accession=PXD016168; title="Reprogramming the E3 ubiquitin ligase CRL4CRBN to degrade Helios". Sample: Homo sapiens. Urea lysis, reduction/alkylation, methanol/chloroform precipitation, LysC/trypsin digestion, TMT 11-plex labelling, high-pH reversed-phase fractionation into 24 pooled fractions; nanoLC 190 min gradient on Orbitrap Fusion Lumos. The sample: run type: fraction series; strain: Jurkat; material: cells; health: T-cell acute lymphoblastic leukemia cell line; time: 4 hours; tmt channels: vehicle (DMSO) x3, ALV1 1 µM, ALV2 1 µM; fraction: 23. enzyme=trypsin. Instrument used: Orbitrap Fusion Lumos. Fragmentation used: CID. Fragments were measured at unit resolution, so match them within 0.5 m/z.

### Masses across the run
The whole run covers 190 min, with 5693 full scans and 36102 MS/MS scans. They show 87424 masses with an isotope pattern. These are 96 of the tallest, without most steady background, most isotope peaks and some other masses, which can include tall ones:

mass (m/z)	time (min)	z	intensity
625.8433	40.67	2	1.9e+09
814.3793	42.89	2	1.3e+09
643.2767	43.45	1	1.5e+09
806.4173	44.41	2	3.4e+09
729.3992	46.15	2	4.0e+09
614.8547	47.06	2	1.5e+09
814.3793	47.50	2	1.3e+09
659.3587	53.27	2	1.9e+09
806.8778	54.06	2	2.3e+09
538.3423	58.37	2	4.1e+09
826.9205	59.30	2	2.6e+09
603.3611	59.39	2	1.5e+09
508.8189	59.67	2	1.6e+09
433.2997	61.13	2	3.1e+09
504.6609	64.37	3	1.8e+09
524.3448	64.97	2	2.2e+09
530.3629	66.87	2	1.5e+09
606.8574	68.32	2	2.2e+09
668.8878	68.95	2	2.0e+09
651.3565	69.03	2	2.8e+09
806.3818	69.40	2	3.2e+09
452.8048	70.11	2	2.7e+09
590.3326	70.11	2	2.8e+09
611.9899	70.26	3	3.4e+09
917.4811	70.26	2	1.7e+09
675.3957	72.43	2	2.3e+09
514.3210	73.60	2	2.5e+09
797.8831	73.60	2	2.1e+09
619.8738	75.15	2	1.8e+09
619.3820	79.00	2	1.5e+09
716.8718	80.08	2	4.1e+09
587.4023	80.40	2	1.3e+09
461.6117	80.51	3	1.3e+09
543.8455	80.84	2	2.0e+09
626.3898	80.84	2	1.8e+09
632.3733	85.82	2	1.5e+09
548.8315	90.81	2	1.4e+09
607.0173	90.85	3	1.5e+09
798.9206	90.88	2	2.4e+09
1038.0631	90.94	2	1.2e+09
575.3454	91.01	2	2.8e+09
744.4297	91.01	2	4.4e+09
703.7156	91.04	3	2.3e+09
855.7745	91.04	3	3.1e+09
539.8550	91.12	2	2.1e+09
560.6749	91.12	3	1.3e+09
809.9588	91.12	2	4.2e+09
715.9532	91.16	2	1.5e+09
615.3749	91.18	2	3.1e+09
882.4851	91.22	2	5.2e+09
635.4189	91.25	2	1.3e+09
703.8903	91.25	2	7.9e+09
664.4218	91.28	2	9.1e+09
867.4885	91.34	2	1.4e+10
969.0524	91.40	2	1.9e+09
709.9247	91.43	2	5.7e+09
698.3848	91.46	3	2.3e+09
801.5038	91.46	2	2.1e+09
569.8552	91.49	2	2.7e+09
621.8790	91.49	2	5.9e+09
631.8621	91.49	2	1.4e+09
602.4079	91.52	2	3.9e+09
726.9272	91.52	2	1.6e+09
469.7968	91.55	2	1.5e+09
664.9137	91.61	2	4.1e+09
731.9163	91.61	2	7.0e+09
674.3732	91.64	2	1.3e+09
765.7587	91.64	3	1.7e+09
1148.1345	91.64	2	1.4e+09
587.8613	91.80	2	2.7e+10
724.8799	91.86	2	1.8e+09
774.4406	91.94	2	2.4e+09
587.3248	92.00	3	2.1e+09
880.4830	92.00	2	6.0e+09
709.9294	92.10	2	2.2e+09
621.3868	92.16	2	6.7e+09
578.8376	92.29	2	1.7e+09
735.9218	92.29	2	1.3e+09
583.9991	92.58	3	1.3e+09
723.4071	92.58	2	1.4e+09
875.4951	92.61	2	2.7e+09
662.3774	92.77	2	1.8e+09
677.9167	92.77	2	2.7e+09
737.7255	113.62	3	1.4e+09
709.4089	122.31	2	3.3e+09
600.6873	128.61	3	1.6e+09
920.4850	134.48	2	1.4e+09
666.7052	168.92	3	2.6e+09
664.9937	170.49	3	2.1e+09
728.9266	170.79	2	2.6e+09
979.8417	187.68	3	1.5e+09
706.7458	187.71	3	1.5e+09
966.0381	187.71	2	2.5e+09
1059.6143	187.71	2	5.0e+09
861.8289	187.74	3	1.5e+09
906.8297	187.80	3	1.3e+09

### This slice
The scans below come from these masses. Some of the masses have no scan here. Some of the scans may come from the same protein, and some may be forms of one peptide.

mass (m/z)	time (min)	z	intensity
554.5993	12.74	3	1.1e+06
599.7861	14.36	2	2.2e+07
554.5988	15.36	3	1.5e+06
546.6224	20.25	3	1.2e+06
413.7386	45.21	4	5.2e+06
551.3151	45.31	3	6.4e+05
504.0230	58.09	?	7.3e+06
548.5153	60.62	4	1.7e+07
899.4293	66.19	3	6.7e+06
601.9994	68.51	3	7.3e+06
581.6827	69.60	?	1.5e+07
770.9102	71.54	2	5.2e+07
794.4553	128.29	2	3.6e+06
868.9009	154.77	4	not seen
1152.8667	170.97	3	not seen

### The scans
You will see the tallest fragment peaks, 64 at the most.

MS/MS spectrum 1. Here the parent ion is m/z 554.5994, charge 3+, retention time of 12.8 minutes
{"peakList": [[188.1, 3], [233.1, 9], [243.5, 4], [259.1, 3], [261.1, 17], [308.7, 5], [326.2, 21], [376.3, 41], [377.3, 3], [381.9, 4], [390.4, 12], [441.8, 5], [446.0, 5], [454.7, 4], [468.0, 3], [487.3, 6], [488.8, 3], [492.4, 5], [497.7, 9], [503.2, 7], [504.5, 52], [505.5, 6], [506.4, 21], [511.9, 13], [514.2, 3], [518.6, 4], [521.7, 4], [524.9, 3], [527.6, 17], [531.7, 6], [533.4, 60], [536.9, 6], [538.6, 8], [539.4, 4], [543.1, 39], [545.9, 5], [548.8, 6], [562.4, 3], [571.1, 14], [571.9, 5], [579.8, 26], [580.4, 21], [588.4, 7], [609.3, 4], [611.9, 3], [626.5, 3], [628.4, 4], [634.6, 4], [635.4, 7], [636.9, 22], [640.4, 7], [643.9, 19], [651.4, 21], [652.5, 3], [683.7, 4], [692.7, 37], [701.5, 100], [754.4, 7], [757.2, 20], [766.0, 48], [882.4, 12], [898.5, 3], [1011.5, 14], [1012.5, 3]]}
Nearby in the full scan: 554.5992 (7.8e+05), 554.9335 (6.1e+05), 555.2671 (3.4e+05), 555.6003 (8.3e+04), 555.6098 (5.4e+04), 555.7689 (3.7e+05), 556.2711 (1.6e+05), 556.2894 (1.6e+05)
Annotated peaks:
y9^2 701.5
y2 504.5
y10^2 766.0
y1 376.3
b9^2 579.8
y8^2 636.9
b8^2 506.4
y7^2 580.4
y3^2 326.2
y3 651.4
b10^2 643.9
b2 261.1
b8 1011.5
y6^2 511.9
b7 882.4
a2 233.1
b8-18^2 or b8-17^2 497.7
b5 640.4
b4 503.2
b6 754.4
y2-17 487.3
y2 iso1 505.5
b7^2 441.8
y5^2 454.7
b8 iso1 1012.5
y1 iso1 377.3
y3 iso1 652.5
Plausible peptides:
  MEELHNQEM[+15.9949]QK[+229.1629] (99%)

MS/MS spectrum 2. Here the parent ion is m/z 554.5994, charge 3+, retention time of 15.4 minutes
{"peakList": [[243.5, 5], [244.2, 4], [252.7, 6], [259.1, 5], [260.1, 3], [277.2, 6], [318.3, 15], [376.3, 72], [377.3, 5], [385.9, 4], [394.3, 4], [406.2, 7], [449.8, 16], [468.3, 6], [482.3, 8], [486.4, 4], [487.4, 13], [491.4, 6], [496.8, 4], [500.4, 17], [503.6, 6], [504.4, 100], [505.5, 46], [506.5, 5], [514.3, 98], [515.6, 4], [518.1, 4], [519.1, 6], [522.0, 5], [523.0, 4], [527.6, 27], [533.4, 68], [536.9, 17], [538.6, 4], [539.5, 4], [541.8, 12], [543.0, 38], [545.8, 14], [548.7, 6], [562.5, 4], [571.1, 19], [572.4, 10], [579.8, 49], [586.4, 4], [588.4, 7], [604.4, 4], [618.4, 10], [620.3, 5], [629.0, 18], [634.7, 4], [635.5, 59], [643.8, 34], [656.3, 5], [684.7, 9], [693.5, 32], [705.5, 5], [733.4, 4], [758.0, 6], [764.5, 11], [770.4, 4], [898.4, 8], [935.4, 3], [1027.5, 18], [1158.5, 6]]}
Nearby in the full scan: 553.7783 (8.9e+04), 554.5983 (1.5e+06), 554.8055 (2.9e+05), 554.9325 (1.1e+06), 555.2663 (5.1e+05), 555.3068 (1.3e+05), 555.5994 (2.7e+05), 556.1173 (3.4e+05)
The same precursor as scan 1, but 3 min later. A modification may sit on another residue here, which would move the fragments between the two sites. Recurring here: that scan's b9^2, b10^2, y1 and y2.
Annotated peaks:
y2 504.4
b8^2 514.3
y1 376.3
y3 635.5
b9^2 579.8
b10^2 643.8
y9^2 693.5
b9-18^2 or b9-17^2 571.1
y8^2 629.0
b8 1027.5
b7^2 449.8
y3^2 318.3
y2-17 487.4
y4 764.5
y3-17 618.4
y7^2 572.4
b7 898.4
b3 406.2
y2^2 252.7
b2 277.2
b9 1158.5
y10^2 758.0
b5 656.3
b2-18 259.1
y1 iso1 377.3
b6 770.4
y2-18 486.4
b6^2 385.9
Plausible peptides:
  M[+15.9949]EELHNQEMQK[+229.1629] (99%)

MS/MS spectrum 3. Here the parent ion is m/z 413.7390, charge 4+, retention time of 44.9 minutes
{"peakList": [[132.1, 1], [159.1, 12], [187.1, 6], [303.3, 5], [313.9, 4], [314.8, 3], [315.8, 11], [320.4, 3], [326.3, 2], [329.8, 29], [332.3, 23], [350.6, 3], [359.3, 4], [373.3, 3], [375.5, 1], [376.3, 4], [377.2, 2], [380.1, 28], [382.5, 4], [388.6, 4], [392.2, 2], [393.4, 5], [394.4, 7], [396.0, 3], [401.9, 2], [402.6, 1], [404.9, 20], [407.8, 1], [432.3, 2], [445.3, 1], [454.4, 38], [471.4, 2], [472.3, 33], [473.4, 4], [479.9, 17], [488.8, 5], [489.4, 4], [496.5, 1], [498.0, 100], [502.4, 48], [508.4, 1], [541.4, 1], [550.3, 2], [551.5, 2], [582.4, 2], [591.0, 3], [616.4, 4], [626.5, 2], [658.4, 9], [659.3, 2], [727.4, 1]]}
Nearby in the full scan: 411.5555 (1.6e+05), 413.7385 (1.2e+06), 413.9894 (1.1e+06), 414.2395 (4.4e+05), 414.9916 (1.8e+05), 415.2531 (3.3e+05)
Annotated peaks:
y7^2 498.0
y6^2 454.4
b2 472.3
b3^2 329.8
y7^3 332.3
imm. W 159.1
b3 658.4
y7-18^2 488.8
b2 iso1 473.4
y2 489.4
y1 376.3
y3^2 313.9
y8^2 591.0
b3 iso1 659.3
Plausible peptides:
  [+229.1629]-ELWSSGHHLK[+229.1629] (99%)

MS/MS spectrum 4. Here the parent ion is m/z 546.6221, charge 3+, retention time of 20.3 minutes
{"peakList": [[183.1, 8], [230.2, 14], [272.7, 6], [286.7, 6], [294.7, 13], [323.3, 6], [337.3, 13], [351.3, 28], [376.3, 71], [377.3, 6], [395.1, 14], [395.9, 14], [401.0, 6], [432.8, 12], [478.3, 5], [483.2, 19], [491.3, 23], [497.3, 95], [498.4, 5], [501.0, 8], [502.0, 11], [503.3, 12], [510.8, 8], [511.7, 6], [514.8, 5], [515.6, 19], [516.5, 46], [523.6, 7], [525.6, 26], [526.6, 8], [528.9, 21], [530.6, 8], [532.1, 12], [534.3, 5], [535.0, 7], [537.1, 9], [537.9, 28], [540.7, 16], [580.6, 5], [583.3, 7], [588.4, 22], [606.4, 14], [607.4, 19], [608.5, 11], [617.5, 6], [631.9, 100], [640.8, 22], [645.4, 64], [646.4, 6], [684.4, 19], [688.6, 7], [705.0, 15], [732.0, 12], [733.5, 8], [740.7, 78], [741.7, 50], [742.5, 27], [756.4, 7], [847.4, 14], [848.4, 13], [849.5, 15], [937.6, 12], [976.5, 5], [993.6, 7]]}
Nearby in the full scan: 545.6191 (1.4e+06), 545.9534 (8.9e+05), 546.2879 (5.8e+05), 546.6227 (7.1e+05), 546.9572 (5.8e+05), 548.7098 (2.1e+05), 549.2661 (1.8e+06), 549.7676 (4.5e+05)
Annotated peaks:
b9^2 631.9
b6^2 497.3
y1 376.3
y4 645.4
b4^2 351.3
y2 491.3
y3 588.4
b4-17 684.4
precursor-18^3 540.7
y3^2 294.7
b5^2 432.8
y6 937.6
y5-18 756.4
b6 993.6
y1 iso1 377.3
b3^2 286.7
y4 iso1 646.4
y4^2 323.3
b6-17 976.5
Plausible peptides:
  [+229.1629]-GREEYEGPN[+0.9840]K[+229.1629] (99%)

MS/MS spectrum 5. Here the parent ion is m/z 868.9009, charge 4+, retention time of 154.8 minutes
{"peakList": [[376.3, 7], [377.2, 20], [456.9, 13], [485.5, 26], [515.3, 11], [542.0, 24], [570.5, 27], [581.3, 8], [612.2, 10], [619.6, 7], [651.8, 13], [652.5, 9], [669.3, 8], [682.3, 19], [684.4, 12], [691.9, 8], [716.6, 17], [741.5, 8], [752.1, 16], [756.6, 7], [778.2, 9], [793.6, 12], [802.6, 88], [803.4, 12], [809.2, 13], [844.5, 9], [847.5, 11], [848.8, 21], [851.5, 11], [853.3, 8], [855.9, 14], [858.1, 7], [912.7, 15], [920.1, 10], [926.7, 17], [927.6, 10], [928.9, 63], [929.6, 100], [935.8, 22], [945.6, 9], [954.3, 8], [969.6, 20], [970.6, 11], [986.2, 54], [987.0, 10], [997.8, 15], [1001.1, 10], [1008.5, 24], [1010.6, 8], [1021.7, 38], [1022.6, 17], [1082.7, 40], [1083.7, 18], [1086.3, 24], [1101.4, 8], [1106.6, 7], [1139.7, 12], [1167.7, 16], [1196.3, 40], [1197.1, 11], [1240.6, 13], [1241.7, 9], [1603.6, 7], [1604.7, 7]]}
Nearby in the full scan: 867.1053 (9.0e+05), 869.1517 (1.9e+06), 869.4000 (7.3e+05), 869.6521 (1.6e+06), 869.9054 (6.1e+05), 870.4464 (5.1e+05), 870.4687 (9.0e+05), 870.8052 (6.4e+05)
Annotated peaks:
y15^2 802.6
y18^2 928.9
y19^2 986.2
b10 1082.7
y23^2 1196.3
y20^2 1021.7
b11^2 570.5
b10^2 542.0
y21^2 1086.3
b18^2 935.8
b9 969.6
b1 377.2
b10 iso1 1083.7
b13^2 716.6
b18-18^2 926.7
y22^2 1167.7
b8 912.7
b15^2 809.2
b11 1139.7
b4 684.4
b9 iso1 970.6
y18-18^2 920.1
y5 581.3
b5 741.5
y11^2 619.6
y10 1106.6
y15 1603.6
y15 iso1 1604.7
Plausible peptides:
  [+229.1629]-FPPLGGGGGIGYEANPGVPPATMSGSMM[+31.9898]GSDM[+15.9949]R (35%)
  [+229.1629]-FPPLGGGGGIGYEANPGVPPATMSGSM[+31.9898]MGSDM[+15.9949]R (25%)
  [+229.1629]-FPPLGGGGGIGYEANPGVPPATM[+31.9898]SGSMMGSDM[+15.9949]R (15%)
  [+229.1629]-FPPLGGGGGIGYEANPGVPPATMSGSM[+31.9898]M[+15.9949]GSDMR (10%)

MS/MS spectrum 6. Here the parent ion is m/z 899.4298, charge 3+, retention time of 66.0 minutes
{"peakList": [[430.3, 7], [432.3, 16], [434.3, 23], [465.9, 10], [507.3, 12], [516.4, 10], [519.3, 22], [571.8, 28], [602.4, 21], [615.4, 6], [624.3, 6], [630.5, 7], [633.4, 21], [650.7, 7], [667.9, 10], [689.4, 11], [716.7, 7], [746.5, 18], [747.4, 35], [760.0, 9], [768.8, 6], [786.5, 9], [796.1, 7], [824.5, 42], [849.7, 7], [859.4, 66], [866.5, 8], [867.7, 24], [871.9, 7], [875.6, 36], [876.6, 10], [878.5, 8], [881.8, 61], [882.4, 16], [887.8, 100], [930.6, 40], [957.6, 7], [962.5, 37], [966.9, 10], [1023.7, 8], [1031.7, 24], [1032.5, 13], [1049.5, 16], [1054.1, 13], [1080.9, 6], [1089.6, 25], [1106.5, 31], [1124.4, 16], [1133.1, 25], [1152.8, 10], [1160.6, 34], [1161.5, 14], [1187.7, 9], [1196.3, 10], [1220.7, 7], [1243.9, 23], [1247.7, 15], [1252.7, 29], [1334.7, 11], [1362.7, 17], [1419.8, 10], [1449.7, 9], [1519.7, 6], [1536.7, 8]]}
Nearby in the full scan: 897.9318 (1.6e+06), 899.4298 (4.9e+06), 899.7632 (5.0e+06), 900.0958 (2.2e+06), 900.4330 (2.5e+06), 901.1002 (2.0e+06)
Annotated peaks:
b7 or b17-18^2 859.4
b16^2 824.5
b8 930.6
y9 962.5
y8 875.6
y7 747.4
b10 1160.6
y11 1106.5
b25-18^2 1252.7
b22^2 1133.1
b21^2 or y11-17 1089.6
b9 1031.7
b2 434.3
y5 519.3
y6 633.4
b4 602.4
b6 746.5
b12 1362.7
y10 1049.5
y4 432.3
b11 1247.7
b5 689.4
y14 or a12 1334.7
b8^2 465.9
b24-18^2 1196.3
b9^2 or y10-18^2 516.4
b13 1419.8
b23-18^2 1152.8
y8 iso1 876.6
y14^2 667.9
y15 1449.7
y16-18^2 760.0
y16 1536.7
b20-18^2 1023.7
b15^2 796.1
y12 1220.7
b7^2 430.3
y13-18^2 630.5
y16-17 1519.7
y16^2 768.8
y6-18 615.4
Plausible peptides:
  [+229.1629]-GFPASGLATESDGGNGSSQNNSGSIR (99%)

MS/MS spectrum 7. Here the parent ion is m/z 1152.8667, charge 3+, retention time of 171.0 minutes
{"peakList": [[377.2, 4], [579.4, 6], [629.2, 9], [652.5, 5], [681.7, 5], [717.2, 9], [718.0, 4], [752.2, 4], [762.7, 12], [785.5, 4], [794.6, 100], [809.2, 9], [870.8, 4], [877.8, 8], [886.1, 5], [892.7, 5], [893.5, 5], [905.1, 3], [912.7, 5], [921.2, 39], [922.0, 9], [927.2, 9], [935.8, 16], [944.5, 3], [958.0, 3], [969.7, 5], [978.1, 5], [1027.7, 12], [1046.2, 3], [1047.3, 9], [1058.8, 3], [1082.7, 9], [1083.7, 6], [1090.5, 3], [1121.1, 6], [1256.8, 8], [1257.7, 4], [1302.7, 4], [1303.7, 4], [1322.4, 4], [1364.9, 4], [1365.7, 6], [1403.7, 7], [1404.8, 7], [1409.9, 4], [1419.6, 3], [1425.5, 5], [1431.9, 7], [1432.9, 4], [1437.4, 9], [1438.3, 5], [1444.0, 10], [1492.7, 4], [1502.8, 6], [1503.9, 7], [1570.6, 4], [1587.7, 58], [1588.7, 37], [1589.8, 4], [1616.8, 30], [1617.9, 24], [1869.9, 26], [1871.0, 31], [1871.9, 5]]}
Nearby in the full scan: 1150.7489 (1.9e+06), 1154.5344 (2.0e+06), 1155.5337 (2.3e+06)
Annotated peaks:
y15^2 794.6
y15 1587.7
y18^2 921.2
y15 iso1 1588.7
b18 iso1 1871.0
b15 1616.8
b18 1869.9
b15 iso1 1617.9
b18^2 935.8
y30^2 1444.0
b10 1082.7
b15^2 809.2
b14 iso1 1503.9
a13 1403.7
b13 1431.9
b14 1502.8
b10 iso1 1083.7
y19^2 978.1
b17^2 886.1
b9 969.7
y15-17 1570.6
b1 377.2
y12 1322.4
b13 iso1 1432.9
b12 1302.7
y10 1090.5
Plausible peptides:
  [+229.1629]-FPPLGGGGGIGYEANPGVPPATMSGSMM[+15.9949]GSDM[+15.9949]R (30%)
  [+229.1629]-FPPLGGGGGIGYEANPGVPPATMSGSM[+15.9949]MGSDM[+15.9949]R (25%)
  [+229.1629]-FPPLGGGGGIGYEANPGVPPATMSGSM[+15.9949]M[+15.9949]GSDMR (15%)
  [+229.1629]-FPPLGGGGGIGYEANPGVPPATM[+15.9949]SGSMMGSDM[+15.9949]R (5%)

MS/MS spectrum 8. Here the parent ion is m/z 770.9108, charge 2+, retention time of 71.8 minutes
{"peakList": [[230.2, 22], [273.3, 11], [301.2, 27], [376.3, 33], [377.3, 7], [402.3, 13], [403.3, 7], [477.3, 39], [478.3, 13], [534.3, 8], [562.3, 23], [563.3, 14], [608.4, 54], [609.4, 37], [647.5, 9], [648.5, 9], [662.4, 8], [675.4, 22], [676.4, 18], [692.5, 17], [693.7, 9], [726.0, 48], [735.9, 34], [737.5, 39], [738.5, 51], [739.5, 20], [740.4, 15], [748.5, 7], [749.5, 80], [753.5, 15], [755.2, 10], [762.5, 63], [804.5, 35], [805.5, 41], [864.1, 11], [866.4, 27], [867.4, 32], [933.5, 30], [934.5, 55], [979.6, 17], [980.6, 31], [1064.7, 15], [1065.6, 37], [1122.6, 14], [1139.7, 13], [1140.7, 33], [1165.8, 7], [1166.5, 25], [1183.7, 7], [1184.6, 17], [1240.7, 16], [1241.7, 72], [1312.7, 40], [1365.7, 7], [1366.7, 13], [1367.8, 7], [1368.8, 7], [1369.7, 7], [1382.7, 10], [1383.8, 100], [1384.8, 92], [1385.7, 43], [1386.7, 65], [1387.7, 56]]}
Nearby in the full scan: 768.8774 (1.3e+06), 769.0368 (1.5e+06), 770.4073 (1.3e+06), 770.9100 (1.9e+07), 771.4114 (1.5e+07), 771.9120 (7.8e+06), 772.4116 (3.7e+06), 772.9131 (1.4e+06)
Annotated peaks:
y3 608.4
y4 737.5
y2 477.3
b5 804.5
y1 376.3
b6 933.5
b1 301.2
y5 866.4
b3 562.3
b4 675.4
y6 979.6
y8 1240.7
b7 1064.7
y7-17 1122.6
y7 1139.7
y2 iso1 478.3
b2 402.3
a1 273.3
a3 534.3
b8 1165.8
y1 iso1 377.3
Plausible peptides:
  [+229.1629]-ATC[+57.0215]LEEMTK[+229.1629] (99%)

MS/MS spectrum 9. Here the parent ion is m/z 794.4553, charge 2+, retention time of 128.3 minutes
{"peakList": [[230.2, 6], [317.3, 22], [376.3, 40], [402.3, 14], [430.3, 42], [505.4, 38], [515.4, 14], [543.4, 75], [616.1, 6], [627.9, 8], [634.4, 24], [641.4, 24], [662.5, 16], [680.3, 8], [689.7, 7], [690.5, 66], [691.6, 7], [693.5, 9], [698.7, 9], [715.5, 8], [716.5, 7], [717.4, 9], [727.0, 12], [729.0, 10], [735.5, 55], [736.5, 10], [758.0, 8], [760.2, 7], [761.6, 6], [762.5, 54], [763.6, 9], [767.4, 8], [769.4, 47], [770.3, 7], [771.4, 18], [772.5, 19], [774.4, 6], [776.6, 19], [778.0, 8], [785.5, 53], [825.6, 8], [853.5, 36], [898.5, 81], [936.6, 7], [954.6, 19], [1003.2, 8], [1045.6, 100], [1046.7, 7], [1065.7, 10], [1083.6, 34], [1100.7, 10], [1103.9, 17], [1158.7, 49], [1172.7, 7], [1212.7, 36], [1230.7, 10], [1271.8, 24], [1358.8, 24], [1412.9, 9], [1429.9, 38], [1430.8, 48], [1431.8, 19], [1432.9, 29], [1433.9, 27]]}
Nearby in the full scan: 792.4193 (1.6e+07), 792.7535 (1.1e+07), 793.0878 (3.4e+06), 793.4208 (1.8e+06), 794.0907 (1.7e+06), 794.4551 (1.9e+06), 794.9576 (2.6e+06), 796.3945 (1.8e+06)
Annotated peaks:
y6 1045.6
y5 898.5
b3 543.4
b4 690.5
y4 735.5
precursor-18^2 785.5
y7 1158.7
b2 430.3
y1 376.3
y2 505.4
b5 853.5
b8 1212.7
b7 1083.6
y3 634.4
y8 1271.8
b1 317.3
b6 954.6
a4 662.5
a3 515.4
a2 402.3
y4 iso1 736.5
b7-18 1065.7
y4-18 717.4
a5 825.6
y6 iso1 1046.7
b4 iso1 691.6
b6-18 936.6
Plausible peptides:
  [+229.1629]-SLLFYTEEK[+229.1629] (99%)

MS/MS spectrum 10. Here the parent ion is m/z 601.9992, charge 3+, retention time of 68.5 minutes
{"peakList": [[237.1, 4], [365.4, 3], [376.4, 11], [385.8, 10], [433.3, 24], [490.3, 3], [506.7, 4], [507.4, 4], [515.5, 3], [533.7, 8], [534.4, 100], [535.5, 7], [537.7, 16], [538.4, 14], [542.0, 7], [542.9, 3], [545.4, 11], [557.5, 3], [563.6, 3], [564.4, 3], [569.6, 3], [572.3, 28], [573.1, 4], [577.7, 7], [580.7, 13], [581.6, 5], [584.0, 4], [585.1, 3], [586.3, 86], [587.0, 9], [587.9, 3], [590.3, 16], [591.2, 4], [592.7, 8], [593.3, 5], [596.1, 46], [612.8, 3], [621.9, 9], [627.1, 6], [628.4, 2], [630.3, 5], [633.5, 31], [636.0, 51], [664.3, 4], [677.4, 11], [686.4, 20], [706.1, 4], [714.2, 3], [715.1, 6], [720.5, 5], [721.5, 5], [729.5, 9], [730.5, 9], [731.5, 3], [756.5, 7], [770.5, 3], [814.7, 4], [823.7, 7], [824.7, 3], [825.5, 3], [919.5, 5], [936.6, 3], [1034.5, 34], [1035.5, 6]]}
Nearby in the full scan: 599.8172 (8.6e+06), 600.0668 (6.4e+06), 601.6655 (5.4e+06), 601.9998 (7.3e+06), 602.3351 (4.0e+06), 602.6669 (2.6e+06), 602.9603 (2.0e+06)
Annotated peaks:
y3 534.4
b8^2 586.3
b9^2 636.0
precursor-18^3 596.1
b7 1034.5
y4 633.5
y2 433.3
b10^2 686.4
b10-18^2 677.4
y1 376.4
b3 545.4
y5^2 385.8
y3 iso1 535.5
b5 756.5
b11^2 715.1
b7 iso1 1035.5
b6 919.5
y5 770.5
Plausible peptides:
  [+229.1629]-AMLPNYDHVTGK[+229.1629] (99%)

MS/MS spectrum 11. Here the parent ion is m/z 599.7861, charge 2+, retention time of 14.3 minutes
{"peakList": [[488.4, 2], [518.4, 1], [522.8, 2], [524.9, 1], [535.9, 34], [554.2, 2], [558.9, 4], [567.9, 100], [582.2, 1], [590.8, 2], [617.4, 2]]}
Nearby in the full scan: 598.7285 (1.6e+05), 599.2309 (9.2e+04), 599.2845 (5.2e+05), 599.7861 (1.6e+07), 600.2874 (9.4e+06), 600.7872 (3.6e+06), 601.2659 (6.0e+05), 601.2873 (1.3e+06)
Annotated peaks:
precursor-18^2 590.8
Plausible peptides:
  [+229.1629]-EEEM[+15.9949]M[+15.9949]IR (90%)

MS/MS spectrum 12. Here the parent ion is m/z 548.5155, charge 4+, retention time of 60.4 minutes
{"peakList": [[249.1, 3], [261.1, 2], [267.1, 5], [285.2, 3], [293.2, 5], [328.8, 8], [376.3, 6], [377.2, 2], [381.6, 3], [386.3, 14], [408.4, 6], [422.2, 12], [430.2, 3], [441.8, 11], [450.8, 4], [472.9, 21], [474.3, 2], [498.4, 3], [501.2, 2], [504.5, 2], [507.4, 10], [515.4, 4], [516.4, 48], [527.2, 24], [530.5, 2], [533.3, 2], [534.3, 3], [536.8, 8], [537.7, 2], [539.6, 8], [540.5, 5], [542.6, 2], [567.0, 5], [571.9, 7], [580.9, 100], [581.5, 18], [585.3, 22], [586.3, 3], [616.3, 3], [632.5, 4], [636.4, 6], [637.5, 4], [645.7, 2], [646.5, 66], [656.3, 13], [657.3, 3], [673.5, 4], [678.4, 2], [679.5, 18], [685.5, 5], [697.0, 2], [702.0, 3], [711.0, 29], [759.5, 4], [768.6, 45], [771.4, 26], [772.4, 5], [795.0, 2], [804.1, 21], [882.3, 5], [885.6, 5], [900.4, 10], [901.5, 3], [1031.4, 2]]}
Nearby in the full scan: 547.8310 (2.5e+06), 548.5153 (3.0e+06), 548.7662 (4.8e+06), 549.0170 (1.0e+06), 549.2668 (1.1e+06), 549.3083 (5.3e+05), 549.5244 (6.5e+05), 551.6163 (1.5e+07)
Annotated peaks:
y9^2 or b6^2 580.9
b7^2 646.5
y8^2 or b5^2 516.4
b9^2 768.6
b8^2 711.0
y6 771.4
y4 585.3
b10^2 804.1
b4^2 472.9
b13^3 679.5
y6^2 386.3
y5 656.3
y3 422.2
y7-18^2 441.8
y7 900.4
y8-18^2 or b5-18^2 507.4
y5^2 328.8
b11^2 885.6
y2-18 267.1
b2-17 685.5
y6 iso1 772.4
y4^2 293.2
y7-18 882.3
y7^2 450.8
y2 285.2
y4 iso1 586.3
y5 iso1 657.3
y7 iso1 901.5
y8 1031.4
Plausible peptides:
  [+229.1629]-DK[+229.1629]LESEMEDAYHEH (99%)

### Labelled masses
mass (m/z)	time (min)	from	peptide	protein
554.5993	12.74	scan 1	MEELHNQEM[+15.9949]QK[+229.1629]	SFPQ
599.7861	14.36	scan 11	[+229.1629]-EEEM[+15.9949]M[+15.9949]IR	SFPQ
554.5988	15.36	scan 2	M[+15.9949]EELHNQEMQK[+229.1629]	SFPQ
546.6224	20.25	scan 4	[+229.1629]-GREEYEGPN[+0.9840]K[+229.1629]	SFPQ
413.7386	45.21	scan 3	[+229.1629]-ELWSSGHHLK[+229.1629]	WDR55
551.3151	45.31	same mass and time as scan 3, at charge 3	[+229.1629]-ELWSSGHHLK[+229.1629]	WDR55
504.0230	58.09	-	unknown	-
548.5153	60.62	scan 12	[+229.1629]-DK[+229.1629]LESEMEDAYHEH	SFPQ
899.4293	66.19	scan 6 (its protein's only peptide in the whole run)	[+229.1629]-GFPASGLATESDGGNGSSQNNSGSIR	AMBRA1 (rests on one peptide)
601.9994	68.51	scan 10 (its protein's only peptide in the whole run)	[+229.1629]-AMLPNYDHVTGK[+229.1629]	CLIP4 (rests on one peptide)
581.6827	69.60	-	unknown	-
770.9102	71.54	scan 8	[+229.1629]-ATC[+57.0215]LEEMTK[+229.1629]	QTRT1
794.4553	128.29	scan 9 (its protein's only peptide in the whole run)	[+229.1629]-SLLFYTEEK[+229.1629]	TECPR2 (rests on one peptide)
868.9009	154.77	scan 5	[+229.1629]-FPPLGGGGGIGYEANPGVPPATMSGSMM[+31.9898]GSDM[+15.9949]R (site uncertain)	SFPQ
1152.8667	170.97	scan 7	[+229.1629]-FPPLGGGGGIGYEANPGVPPATMSGSMM[+15.9949]GSDM[+15.9949]R (only a guess)	SFPQ, if the peptide is right

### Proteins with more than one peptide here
- Scans 1, 2, 4, 5, 11 and 12: 5 peptides of Splicing factor, proline- and glutamine-rich (SFPQ, P23246). These scans cover residues 517-530, 549-559, 575-581, 631-663 and 694-703 of its 707 residues. Scan 7 may belong here too.